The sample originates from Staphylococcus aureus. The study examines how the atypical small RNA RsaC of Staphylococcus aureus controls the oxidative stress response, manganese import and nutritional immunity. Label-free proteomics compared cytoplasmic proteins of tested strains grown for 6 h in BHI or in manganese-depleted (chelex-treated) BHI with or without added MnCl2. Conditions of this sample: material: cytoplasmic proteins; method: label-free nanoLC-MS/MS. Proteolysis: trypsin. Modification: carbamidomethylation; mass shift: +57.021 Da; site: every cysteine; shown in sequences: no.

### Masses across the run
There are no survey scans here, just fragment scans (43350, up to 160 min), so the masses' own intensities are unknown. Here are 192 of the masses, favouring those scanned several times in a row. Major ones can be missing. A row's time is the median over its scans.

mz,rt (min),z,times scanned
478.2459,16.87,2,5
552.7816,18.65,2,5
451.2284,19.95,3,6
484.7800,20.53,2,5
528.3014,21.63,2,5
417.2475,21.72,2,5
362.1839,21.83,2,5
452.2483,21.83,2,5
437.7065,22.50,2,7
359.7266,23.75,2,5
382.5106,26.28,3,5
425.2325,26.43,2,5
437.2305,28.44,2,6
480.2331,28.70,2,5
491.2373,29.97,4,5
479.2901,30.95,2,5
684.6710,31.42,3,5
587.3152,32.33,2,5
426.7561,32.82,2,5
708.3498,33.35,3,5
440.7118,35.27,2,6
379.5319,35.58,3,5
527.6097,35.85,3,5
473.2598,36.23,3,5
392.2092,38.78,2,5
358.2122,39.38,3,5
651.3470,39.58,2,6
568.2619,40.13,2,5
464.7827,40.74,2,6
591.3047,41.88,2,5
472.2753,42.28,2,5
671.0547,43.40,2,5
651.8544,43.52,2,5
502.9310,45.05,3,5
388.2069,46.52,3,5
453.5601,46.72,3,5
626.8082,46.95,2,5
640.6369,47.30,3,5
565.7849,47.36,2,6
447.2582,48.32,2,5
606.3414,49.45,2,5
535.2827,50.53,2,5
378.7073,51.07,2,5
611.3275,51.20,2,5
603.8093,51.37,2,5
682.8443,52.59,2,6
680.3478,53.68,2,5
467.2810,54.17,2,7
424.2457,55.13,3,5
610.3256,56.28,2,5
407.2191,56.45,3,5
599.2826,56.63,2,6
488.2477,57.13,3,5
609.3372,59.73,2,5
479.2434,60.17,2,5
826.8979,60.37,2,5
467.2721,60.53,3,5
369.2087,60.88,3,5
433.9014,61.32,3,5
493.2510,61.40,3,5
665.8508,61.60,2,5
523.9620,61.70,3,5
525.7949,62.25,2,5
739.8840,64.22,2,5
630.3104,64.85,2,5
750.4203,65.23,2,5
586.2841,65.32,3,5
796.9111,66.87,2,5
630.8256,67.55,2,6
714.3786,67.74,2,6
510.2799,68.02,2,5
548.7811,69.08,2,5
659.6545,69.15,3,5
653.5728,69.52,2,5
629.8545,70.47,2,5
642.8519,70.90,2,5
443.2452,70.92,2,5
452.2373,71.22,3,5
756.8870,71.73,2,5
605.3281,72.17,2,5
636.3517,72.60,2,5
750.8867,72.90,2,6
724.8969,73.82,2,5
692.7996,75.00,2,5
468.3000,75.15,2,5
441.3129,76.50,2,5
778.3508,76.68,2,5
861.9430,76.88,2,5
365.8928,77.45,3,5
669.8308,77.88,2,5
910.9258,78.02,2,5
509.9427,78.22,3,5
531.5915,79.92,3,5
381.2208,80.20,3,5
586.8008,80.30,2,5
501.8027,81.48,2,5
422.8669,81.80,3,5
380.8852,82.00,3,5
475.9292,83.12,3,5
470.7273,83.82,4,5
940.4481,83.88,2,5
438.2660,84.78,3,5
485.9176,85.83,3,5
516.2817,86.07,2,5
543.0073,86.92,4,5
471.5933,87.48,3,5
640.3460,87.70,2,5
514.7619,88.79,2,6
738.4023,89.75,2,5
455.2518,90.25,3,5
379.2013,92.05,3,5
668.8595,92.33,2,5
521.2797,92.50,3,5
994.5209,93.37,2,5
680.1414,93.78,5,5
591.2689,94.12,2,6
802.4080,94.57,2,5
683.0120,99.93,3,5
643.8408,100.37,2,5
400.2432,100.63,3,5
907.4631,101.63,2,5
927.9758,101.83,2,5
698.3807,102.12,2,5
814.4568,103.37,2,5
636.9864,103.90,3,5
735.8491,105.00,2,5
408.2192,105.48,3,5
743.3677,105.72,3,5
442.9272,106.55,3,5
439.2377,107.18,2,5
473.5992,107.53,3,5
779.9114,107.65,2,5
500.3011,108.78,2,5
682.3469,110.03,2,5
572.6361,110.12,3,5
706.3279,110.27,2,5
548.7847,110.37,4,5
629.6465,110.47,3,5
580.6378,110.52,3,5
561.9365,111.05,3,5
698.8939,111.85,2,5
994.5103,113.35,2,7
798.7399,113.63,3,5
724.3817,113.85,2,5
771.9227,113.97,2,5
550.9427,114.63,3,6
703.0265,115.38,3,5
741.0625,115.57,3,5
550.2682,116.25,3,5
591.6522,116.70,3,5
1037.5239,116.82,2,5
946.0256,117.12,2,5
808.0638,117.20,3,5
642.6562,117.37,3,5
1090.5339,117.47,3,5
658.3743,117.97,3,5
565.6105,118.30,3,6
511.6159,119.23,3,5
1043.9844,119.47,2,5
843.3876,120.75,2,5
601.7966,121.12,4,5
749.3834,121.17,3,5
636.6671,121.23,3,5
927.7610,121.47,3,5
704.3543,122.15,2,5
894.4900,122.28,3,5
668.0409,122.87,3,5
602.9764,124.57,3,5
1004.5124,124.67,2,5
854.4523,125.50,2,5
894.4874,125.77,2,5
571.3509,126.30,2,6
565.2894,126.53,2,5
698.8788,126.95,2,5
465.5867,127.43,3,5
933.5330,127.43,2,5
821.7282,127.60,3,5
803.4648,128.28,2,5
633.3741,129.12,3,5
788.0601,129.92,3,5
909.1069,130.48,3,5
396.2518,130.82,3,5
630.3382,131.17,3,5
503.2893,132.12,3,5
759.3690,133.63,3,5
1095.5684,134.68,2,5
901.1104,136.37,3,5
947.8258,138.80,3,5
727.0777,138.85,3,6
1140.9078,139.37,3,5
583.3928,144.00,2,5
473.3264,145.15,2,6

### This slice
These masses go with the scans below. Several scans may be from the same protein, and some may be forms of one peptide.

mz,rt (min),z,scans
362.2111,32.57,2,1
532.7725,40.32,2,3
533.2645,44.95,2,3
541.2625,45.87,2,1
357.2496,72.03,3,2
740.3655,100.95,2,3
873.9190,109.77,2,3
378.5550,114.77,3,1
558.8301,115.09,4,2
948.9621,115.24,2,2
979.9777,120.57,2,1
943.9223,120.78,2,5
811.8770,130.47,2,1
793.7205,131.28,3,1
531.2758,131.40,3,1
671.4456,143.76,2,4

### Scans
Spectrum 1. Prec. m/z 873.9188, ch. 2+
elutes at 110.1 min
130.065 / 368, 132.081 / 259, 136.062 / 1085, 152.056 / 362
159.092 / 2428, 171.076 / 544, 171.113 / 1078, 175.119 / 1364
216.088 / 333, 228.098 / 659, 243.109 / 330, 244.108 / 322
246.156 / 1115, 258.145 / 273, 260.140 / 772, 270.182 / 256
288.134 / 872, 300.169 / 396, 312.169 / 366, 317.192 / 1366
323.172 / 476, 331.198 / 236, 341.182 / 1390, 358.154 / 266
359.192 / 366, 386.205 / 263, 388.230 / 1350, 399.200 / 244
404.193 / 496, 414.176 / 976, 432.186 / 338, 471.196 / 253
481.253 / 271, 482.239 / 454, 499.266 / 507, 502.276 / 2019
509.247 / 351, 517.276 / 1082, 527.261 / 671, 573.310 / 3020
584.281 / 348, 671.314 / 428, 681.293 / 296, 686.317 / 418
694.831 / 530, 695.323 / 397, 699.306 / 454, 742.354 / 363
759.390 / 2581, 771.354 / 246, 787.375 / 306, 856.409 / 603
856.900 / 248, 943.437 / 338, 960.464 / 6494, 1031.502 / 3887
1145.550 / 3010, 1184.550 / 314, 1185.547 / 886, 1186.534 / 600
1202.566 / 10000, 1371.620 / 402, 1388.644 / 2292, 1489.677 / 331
Interpreted peaks:
* 175.12 = y1 +R
* 246.16 = y2 +A
* 317.19 = y3 +A
* 388.23 = y4 +A
* 502.28 = y5 +N
* 573.31 = y6 +A
* 759.39 = y7 +W
* 960.46 = y9 +SN
* 1031.50 = y10 +A
* 1145.55 = y11 +N
* 1202.57 = y12 +G
* 1388.64 = y13 +W
* 694.83 = y13²⁺
* 171.11 = b2 +IG
* 258.15 = b3 +S
* 359.19 = b4 +T
* 787.38 = b8
* 300.17 = y3-NH3
* 943.44 = y9-NH3
* 1184.55 = y12-H2O
* 1185.55 = y12-NH3
* 1371.62 = y13-NH3
* 686.32 = y13-NH3²⁺
* 341.18 = b4-H2O
* 527.26 = b5-H2O
* 584.28 = b6-H2O
* 699.31 = b7-NH3
* 331.20 = a4
* 243.11 = int. GNA
* 244.11 = int. WG
* 260.14 = int. TW-CO
* 288.13 = int. TW
* 358.15 = int. WGN
* 432.19 = int. GSTW
* 159.09 = W immonium
Peptide: IGSTWGNASNWANAAAR
Posterior probability: 0.99
Other possibilities: none
Source protein: Staphylococcal secretory antigen ssaA2 (ssaA2, Q99RX4)

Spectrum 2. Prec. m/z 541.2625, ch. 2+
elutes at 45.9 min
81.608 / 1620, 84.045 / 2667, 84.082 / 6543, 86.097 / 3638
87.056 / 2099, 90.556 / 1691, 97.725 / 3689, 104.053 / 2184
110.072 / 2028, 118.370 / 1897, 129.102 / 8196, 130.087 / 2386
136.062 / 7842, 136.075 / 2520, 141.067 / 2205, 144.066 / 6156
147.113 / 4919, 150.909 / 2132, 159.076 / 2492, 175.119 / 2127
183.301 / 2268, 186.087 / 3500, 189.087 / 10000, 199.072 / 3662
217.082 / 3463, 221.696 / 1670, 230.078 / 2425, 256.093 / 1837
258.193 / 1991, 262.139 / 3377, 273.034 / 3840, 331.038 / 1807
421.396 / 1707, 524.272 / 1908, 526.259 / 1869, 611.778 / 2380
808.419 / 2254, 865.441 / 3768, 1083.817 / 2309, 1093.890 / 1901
Interpreted peaks:
* 147.11 = y1 +K
* 262.14 = y2 +D
* 524.27 = y4 +YV
* 808.42 = y8
* 865.44 = y9 +G
* 217.08 = b2 +DT
* 129.10 = y1-H2O
* 130.09 = y1-NH3
* 199.07 = b2-H2O
* 256.09 = b3-H2O
* 189.09 = a2
* 186.09 = int. GGA
* 84.08 = K-NH3 immonium
* 136.08 = Y immonium
Peptide: DTGGGAVYVDK
Posterior probability: 0.99
Other possibilities: none
Source protein: Lipoate--protein ligase 2 (SAV0327, A0A0H3JX98)

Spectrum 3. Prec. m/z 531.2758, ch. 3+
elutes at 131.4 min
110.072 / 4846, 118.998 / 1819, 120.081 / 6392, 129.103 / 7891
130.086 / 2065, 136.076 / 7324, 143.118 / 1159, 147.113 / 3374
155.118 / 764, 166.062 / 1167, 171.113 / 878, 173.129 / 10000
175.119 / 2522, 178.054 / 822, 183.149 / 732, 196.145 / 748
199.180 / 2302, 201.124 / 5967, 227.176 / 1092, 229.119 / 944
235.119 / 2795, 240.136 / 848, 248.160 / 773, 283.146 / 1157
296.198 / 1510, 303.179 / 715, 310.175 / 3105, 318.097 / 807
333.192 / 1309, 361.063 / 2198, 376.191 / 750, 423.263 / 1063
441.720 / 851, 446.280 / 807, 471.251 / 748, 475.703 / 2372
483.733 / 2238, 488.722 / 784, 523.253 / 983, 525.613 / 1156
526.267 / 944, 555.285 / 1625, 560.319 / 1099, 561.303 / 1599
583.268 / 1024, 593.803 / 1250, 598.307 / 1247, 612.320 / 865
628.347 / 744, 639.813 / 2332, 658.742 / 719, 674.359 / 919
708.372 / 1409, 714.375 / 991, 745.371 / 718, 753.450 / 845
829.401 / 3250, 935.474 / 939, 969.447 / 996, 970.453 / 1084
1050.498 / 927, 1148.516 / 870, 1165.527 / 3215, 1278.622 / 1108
Interpreted peaks:
* 147.11 = y1 +K
* 310.18 = y2 +Y
* 423.26 = y3 +I
* 560.32 = y4 +H
* 674.36 = y5 +N
* 935.47 = y7 +NF
* 1050.50 = y8 +D
* 1165.53 = y9 +D
* 583.27 = y9²⁺
* 1278.62 = y10 +L
* 639.81 = y10²⁺
* 201.12 = b2 +LS
* 129.10 = y1-H2O
* 130.09 = y1-NH3
* 1148.52 = y9-NH3
* 296.20 = b3-H2O
* 173.13 = a2
* 199.18 = int. IL-CO
* 227.18 = int. IL
* 229.12 = int. LD
* 110.07 = H immonium
* 120.08 = F immonium
* 136.08 = Y immonium
Peptide: LSILDDNFNHIYK
Posterior probability: 0.99
Other possibilities: none
Source protein: GTP pyrophosphokinase (QU38_16625, A0AA40JKP3)

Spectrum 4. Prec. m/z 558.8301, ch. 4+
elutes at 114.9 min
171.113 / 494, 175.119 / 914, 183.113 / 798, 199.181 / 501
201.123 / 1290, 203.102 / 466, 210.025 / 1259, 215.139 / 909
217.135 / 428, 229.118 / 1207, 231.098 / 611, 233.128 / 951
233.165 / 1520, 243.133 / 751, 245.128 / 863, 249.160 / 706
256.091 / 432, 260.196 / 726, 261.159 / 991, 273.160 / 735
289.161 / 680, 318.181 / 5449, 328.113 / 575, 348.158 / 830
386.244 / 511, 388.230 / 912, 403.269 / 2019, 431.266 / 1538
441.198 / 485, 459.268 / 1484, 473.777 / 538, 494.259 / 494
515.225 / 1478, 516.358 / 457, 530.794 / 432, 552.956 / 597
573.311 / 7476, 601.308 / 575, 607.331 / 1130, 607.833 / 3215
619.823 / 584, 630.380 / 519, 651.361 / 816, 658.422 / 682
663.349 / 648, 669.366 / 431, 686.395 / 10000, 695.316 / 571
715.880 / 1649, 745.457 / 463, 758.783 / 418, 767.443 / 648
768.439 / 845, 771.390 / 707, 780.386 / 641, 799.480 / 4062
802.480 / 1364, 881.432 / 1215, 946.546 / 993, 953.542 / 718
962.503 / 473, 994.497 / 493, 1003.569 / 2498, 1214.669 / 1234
Interpreted peaks: none made
Peptide: no peptide assigned

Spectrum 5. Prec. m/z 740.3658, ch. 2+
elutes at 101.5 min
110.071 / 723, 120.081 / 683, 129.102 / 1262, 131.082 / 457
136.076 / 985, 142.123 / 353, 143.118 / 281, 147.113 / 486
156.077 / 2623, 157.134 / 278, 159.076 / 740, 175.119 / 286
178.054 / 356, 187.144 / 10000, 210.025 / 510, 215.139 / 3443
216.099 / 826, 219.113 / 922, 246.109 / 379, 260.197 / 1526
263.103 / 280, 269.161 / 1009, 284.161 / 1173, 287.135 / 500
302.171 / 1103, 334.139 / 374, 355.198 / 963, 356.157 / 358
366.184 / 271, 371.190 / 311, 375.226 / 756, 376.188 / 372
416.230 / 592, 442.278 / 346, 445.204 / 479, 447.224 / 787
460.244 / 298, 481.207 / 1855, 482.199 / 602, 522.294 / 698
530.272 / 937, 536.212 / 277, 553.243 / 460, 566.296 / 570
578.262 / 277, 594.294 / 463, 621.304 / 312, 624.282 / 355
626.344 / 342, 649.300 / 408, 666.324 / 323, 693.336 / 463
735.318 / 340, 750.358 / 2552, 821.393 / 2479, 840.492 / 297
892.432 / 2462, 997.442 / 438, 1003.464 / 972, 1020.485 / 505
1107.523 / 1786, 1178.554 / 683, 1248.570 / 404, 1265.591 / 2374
Interpreted peaks:
* 156.08 = y1 +H
* 269.16 = y2 +I
* 416.23 = y3 +F
* 530.27 = y4 +N
* 693.34 = y5 +Y
* 750.36 = y6 +G
* 821.39 = y7 +A
* 892.43 = y8 +A
* 1020.49 = y9 +Q
* 1107.52 = y10 +S
* 1178.55 = y11 +A
* 1265.59 = y12 +S
* 215.14 = b2 +TI
* 302.17 = b3 +S
* 460.24 = b5 +AS
* 1003.46 = y9-NH3
* 1248.57 = y12-NH3
* 284.16 = b3-H2O
* 355.20 = b4-H2O
* 187.14 = a2
* 131.08 = int. SA-CO
* 159.08 = int. SA
* 216.10 = int. SQ
* 246.11 = int. SAS
* 287.14 = int. ASQ
* 110.07 = H immonium
* 120.08 = F immonium
* 136.08 = Y immonium
Peptide: TISASQAAGYNFIH
Posterior probability: 0.99
Other possibilities: none
Source protein: Staphylococcal secretory antigen ssaA2 (ssaA2, Q99RX4)

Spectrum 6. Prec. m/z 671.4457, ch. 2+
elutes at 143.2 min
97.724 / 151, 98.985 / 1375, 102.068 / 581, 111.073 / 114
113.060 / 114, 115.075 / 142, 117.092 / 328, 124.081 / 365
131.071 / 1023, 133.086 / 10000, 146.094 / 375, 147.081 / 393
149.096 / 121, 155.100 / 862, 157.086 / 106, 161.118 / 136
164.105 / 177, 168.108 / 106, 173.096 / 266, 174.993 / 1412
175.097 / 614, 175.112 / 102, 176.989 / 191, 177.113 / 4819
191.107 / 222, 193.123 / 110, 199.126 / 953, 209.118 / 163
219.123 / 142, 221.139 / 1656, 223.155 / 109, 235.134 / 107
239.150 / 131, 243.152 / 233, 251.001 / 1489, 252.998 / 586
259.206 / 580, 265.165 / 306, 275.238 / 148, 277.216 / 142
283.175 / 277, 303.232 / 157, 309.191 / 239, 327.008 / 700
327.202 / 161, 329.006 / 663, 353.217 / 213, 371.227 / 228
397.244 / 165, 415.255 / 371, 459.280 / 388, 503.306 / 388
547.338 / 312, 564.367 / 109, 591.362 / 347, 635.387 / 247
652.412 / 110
Interpreted peaks: none made
Peptide: unknown

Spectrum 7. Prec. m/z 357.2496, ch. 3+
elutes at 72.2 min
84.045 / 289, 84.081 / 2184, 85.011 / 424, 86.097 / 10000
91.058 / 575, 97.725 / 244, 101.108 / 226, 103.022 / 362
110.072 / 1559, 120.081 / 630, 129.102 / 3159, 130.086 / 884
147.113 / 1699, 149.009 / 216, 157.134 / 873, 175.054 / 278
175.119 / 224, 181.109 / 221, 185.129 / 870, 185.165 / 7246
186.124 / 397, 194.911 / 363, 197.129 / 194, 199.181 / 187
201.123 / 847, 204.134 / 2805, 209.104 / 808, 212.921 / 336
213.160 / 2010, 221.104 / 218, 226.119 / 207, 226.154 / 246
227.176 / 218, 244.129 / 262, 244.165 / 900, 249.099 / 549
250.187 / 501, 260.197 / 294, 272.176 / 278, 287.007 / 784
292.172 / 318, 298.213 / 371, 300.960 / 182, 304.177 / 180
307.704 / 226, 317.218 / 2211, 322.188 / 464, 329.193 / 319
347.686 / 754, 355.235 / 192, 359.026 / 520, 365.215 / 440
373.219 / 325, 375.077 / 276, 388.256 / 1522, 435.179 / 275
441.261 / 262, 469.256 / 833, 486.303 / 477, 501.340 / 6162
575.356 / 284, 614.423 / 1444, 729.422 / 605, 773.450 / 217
Interpreted peaks: none made
Peptide: none found

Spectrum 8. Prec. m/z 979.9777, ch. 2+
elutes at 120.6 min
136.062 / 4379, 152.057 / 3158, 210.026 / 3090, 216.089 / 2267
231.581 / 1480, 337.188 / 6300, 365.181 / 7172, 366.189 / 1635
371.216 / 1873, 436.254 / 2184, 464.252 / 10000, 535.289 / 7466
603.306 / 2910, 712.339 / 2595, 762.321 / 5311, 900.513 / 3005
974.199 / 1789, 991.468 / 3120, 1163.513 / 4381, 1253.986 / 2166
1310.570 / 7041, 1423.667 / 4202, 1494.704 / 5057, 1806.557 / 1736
Interpreted peaks: none made
Peptide: no peptide assigned

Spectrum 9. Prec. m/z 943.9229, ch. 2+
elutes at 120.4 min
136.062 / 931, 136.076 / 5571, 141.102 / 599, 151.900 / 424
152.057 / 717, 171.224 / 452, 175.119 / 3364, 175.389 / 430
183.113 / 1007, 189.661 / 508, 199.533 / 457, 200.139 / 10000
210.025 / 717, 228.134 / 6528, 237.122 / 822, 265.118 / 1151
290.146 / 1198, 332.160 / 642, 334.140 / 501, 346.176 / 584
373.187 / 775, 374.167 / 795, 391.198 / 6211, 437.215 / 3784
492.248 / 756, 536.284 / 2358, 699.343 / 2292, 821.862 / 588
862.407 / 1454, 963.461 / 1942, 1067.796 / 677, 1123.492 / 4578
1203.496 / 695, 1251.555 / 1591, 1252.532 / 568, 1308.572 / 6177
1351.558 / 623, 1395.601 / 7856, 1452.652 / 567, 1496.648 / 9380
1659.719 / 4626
Interpreted peaks:
* 175.12 = y1 +R
* 290.15 = y2 +D
* 437.22 = y3 +F
* 536.28 = y4 +V
* 699.34 = y5 +Y
* 862.41 = y6 +Y
* 963.46 = y7 +T
* 1123.49 = y8 +C
* 1251.56 = y9 +Q
* 1308.57 = y10 +G
* 1395.60 = y11 +S
* 1496.65 = y12 +T
* 1659.72 = y13 +Y
* 228.13 = b2 +NL
* 391.20 = b3 +Y
* 492.25 = b4 +T
* 1351.56 = b11
* 373.19 = b3-H2O
* 374.17 = b3-NH3
* 200.14 = a2
* 237.12 = int. YT-CO
* 265.12 = int. YT
* 136.08 = Y immonium
Peptide: NLYTSGQCTYYVFDR
Posterior probability: 0.99
Other possibilities: none
Source protein: Staphylococcal secretory antigen ssaA2 (ssaA2, Q99RX4) (or a close relative)

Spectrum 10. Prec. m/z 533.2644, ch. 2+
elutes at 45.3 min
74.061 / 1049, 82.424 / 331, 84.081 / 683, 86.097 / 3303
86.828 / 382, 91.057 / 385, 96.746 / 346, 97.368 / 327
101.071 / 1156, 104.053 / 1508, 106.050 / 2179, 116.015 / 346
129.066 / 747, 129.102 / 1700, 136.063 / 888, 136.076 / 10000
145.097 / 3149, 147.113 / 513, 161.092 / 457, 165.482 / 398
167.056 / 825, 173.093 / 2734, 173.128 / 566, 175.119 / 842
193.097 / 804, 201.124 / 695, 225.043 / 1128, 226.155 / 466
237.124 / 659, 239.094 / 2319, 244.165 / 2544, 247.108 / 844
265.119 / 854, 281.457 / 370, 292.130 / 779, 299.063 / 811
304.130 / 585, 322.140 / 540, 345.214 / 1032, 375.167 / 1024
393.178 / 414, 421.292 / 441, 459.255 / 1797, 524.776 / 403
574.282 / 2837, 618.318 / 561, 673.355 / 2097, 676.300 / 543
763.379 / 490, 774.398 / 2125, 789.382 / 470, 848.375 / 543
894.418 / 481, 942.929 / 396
Interpreted peaks:
* 147.11 = y1 +K
* 244.17 = y2 +P
* 345.21 = y3 +T
* 459.26 = y4 +N
* 574.28 = y5 +N(+0.98)
* 673.36 = y6 +V
* 774.40 = y7 +T
* 129.07 = b2 +AG
* 292.13 = b3 +Y
* 393.18 = b4 +T
* 129.10 = y1-H2O
* 226.16 = y2-H2O
* 375.17 = b4-H2O
* 101.07 = a2
* 173.13 = int. TV-CO
* 201.12 = int. TV
* 237.12 = int. YT-CO
* 247.11 = int. YT-H2O
* 265.12 = int. YT
* 304.13 = int. GYT-H2O
* 322.14 = int. GYT
* 74.06 = T immonium
* 84.08 = K-NH3 immonium
* 136.08 = Y immonium
Peptide: AGYTVN(+0.98)NTPK
Posterior probability: 0.95
Other possibilities: AGYTVNN(+0.98)TPK, probability 0.05
Source protein: Staphylococcal secretory antigen ssaA2 (ssaA2, Q99RX4)

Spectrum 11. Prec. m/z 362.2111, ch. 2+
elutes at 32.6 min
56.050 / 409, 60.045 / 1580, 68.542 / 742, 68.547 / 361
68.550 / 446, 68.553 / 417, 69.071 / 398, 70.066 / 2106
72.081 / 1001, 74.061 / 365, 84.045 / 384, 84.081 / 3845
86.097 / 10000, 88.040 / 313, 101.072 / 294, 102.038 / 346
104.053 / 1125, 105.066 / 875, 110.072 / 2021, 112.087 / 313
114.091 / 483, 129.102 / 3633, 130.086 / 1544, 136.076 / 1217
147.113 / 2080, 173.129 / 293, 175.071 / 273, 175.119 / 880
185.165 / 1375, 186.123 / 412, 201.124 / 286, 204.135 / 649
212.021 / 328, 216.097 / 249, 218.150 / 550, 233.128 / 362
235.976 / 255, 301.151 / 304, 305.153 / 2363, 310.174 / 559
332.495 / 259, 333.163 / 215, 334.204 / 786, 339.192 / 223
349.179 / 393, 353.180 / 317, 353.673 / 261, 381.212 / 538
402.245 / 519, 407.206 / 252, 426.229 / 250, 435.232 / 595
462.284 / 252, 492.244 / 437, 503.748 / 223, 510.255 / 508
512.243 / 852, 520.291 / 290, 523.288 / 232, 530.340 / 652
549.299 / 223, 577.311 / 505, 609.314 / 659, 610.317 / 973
Interpreted peaks: none made
Peptide: not identified

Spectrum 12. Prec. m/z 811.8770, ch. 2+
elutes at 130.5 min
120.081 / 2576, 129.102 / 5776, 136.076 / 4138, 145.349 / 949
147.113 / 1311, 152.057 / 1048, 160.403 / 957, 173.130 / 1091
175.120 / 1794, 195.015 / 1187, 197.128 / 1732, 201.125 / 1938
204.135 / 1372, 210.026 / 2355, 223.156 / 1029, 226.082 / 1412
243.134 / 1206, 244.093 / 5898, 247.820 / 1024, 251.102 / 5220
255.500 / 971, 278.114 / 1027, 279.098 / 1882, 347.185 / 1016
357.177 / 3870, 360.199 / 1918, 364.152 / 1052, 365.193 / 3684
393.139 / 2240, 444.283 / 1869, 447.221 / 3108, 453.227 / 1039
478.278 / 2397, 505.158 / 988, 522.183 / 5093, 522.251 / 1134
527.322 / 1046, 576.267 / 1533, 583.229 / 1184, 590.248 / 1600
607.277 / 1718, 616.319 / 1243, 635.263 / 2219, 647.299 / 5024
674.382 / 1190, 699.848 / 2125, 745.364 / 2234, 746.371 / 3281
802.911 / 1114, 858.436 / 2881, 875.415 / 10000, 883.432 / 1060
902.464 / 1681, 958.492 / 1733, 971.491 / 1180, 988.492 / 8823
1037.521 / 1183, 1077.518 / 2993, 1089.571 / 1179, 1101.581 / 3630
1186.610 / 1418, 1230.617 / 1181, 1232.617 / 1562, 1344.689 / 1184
Interpreted peaks:
* 147.11 = y1 +K
* 204.14 = y2 +G
* 447.22 = y4 +NE
* 576.27 = y5 +E
* 647.30 = y6 +A
* 746.37 = y7 +V
* 875.42 = y8 +E
* 988.49 = y9 +I
* 1101.58 = y10 +L
* 1230.62 = y11 +E
* 279.10 = b2 +DY
* 393.14 = b3 +N
* 522.18 = b4 +E
* 635.26 = b5 +L
* 129.10 = y1-H2O
* 745.36 = y13-H2O²⁺
* 505.16 = b4-NH3
* 251.10 = a2
* 607.28 = a5
* 226.08 = int. NE-H2O
* 243.13 = int. EL
* 244.09 = int. NE
* 278.11 = int. YN
* 357.18 = int. NEL
* 136.08 = Y immonium
Peptide: DYNELIEVAENEGK
Posterior probability: 0.90
Other possibilities: none
Source protein: Orotate phosphoribosyltransferase (pyrE, P65916)

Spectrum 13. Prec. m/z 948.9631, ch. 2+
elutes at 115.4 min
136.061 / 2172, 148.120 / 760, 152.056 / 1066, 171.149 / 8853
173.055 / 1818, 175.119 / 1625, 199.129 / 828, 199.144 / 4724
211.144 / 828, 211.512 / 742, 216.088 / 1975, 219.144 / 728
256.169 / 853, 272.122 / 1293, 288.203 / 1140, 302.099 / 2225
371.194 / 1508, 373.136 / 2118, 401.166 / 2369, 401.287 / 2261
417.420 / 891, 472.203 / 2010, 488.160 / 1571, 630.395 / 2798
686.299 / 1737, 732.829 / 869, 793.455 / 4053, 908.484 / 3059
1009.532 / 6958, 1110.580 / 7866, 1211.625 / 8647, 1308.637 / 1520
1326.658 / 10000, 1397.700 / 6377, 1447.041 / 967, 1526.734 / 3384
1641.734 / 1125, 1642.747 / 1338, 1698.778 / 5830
Interpreted peaks:
* 175.12 = y1 +R
* 288.20 = y2 +L
* 401.29 = y3 +L
* 630.40 = y5 +TQ
* 793.46 = y6 +Y
* 908.48 = y7 +D
* 1009.53 = y8 +T
* 1110.58 = y9 +T
* 1211.63 = y10 +T
* 1326.66 = y11 +D
* 1397.70 = y12 +A
* 1526.73 = y13 +E
* 1698.78 = y15 +GD
* 199.14 = b2 +VV
* 256.17 = b3 +G
* 371.19 = b4 +D
* 686.30 = b7 +EAD
* 1308.64 = y11-H2O
* 171.15 = a2
* 173.06 = int. GD
* 272.12 = int. VGD
* 302.10 = int. GDE
* 373.14 = int. GDEA
* 401.17 = int. VGDE
Peptide: VVGDEADTTTDYTQLLR
Posterior probability: 0.99
Other possibilities: none
Source protein: IucA/IucC family siderophore biosynthesis protein (CV021_04065, A0A6B5FDX3)

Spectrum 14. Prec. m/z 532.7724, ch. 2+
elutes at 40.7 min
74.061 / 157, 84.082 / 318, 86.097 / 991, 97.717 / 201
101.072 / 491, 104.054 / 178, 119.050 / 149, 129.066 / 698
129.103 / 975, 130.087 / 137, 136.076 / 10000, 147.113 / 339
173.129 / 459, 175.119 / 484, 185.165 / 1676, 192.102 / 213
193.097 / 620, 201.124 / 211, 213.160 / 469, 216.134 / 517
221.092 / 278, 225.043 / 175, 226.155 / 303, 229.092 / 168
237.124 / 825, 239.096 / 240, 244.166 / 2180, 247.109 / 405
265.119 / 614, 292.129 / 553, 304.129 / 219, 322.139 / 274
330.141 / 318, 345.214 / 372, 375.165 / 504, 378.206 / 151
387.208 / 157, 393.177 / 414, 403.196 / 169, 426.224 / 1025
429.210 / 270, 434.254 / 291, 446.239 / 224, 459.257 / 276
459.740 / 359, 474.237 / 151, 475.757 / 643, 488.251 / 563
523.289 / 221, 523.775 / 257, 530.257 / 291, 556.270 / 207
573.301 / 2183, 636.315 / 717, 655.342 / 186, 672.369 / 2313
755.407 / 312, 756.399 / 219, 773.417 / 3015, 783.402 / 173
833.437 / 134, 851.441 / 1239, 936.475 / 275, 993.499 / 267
Compared with scan 10, the neutral mass is about 0.98 Da lighter. The peaks in common include scan 10's b2, b3, b4, y1, y2, y3 and y4. Shifted by that mass: scan 10's y5 to 573.30, y6 to 672.37, y7 to 773.42.
Interpreted peaks:
* 147.11 = y1 +K
* 244.17 = y2 +P
* 345.21 = y3 +T
* 459.26 = y4 +N
* 573.30 = y5 +N
* 672.37 = y6 +V
* 773.42 = y7 +T
* 387.21 = y7²⁺
* 936.48 = y8 +Y
* 993.50 = y9 +G
* 129.07 = b2 +AG
* 292.13 = b3 +Y
* 393.18 = b4 +T
* 129.10 = y1-H2O
* 130.09 = y1-NH3
* 226.16 = y2-H2O
* 556.27 = y5-NH3
* 655.34 = y6-NH3
* 755.41 = y7-H2O
* 378.21 = y7-H2O²⁺
* 459.74 = y8-H2O²⁺
* 488.25 = y9-H2O²⁺
* 375.17 = b4-H2O
* 474.24 = b5-H2O
* 101.07 = a2
* 173.13 = int. TV-CO
* 193.10 = int. GY-CO
* 201.12 = int. TV
* 221.09 = int. GY
* 229.09 = int. NN
* 237.12 = int. YT-CO
* 247.11 = int. YT-H2O
* 265.12 = int. YT
* 304.13 = int. GYT-H2O
* 322.14 = int. GYT
* 330.14 = int. NNT
* 429.21 = int. TVNN
* 74.06 = T immonium
* 84.08 = K-NH3 immonium
* 136.08 = Y immonium
Peptide: AGYTVNNTPK
Posterior probability: 0.99
Other possibilities: none
Source protein: Staphylococcal secretory antigen ssaA2 (ssaA2, Q99RX4)

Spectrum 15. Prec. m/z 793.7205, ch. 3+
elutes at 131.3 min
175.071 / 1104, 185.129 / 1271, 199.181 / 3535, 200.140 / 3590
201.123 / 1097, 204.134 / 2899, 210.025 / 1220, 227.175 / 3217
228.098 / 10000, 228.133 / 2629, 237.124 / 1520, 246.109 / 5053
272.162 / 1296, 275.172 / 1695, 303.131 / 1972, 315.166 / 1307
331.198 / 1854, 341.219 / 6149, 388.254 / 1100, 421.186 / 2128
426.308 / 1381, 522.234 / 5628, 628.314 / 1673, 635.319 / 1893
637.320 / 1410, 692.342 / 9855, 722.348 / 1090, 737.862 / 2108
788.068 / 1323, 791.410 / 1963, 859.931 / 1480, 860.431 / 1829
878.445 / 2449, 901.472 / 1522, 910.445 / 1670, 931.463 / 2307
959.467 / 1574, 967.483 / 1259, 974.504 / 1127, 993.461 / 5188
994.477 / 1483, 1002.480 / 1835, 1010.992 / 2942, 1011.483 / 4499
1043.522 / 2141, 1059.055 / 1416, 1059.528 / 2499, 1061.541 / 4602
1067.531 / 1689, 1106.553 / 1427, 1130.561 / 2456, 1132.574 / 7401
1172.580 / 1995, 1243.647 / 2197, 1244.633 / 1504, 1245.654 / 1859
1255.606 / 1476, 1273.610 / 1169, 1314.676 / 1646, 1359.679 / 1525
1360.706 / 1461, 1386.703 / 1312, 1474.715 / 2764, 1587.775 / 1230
Interpreted peaks:
* 204.13 = y2 +GK
* 275.17 = y3 +A
* 388.25 = y4 +L
* 931.46 = y8
* 1059.53 = y9 +Q
* 1130.56 = y10 +A
* 1243.65 = y11 +L
* 1314.68 = y12 +A
* 1474.72 = y13 +C
* 737.86 = y13²⁺
* 859.93 = y15²⁺ +MI
* 910.45 = y16²⁺ +T
* 1010.99 = y18²⁺ +SN
* 1067.53 = y19²⁺ +I
* 175.07 = b2 +SS
* 246.11 = b3 +A
* 1002.48 = y18-NH3²⁺
* 228.10 = b3-H2O
* 272.16 = int. SAI
* 303.13 = int. SNT
* 315.17 = int. ISN
* 860.43 = y15²⁺ M+1
Peptide: SSAISNTMICALAQHNYELAGK
Posterior probability: 0.99
Other possibilities: none
Source protein: Homoserine kinase (thrB, P65228)

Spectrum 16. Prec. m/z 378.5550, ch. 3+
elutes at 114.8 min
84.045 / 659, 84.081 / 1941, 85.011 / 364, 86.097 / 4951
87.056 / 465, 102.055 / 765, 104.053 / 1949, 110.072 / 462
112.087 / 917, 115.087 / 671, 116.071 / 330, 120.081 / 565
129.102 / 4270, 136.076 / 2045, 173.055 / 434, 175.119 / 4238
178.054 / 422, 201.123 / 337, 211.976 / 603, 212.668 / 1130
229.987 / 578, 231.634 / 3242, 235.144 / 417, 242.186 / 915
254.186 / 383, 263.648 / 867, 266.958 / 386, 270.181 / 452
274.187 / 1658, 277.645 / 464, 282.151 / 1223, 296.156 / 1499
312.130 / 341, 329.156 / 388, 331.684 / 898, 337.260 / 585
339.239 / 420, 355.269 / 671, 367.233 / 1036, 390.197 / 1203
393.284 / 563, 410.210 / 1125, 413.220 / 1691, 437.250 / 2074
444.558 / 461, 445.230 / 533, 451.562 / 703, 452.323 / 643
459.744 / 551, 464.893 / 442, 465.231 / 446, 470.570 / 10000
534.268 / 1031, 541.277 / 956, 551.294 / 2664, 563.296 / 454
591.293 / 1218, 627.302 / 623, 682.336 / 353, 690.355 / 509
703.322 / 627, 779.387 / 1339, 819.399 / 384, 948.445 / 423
Interpreted peaks:
* 175.12 = y1 +R
* 274.19 = y2 +V
* 437.25 = y3 +Y
* 551.29 = y4 +N
* 682.34 = y5 +M
* 779.39 = y6 +P
* 390.20 = y6²⁺
* 242.19 = b2 +LK
* 355.27 = b3 +L
* 452.32 = b4 +P
* 534.27 = y4-NH3
* 337.26 = b3-H2O
* 339.24 = int. KLP
* 84.08 = K-NH3 immonium
* 86.10 = L/I immonium
* 87.06 = N immonium
* 104.05 = M immonium
* 112.09 = R-NH3 immonium
* 136.08 = Y immonium
Peptide: LKLPMNYVR
Posterior probability: 0.99
Other possibilities: none
Source protein: Orotate phosphoribosyltransferase (pyrE, P65916)

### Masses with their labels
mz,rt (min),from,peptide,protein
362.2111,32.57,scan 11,unknown,-
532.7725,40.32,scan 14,AGYTVNNTPK,ssaA2
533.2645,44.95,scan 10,AGYTVN(+0.98)NTPK (site uncertain),ssaA2
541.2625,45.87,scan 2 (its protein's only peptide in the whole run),DTGGGAVYVDK,SAV0327 (rests on one peptide)
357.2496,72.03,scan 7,unknown,-
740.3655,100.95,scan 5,TISASQAAGYNFIH,ssaA2
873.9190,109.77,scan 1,IGSTWGNASNWANAAAR,ssaA2
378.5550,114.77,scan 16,LKLPMNYVR,pyrE
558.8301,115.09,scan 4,unknown,-
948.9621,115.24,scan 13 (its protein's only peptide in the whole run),VVGDEADTTTDYTQLLR,IucA/IucC family siderophore biosynthesis protein (A0A6B5FDX3) (rests on one peptide)
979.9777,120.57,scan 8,unknown,-
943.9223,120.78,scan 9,NLYTSGQCTYYVFDR,ssaA2 (or a close relative)
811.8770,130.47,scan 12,DYNELIEVAENEGK,pyrE
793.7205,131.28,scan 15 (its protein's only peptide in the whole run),SSAISNTMICALAQHNYELAGK,thrB (rests on one peptide)
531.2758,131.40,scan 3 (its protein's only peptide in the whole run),LSILDDNFNHIYK,GTP pyrophosphokinase (A0AA40JKP3) (rests on one peptide)
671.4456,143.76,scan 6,unknown,-

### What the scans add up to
- Scans 1, 5, 9, 10 and 14: 4 peptides of Staphylococcal secretory antigen ssaA2 (ssaA2, Q99RX4). These scans cover residues 164-178, 183-209 and 254-267 of its 267 residues. 1 of the peptides could also come from a close relative.
- Scans 12 and 16: 2 peptides of Orotate phosphoribosyltransferase (pyrE, P65916). These scans cover residues 86-94 and 173-186 of its 203 residues.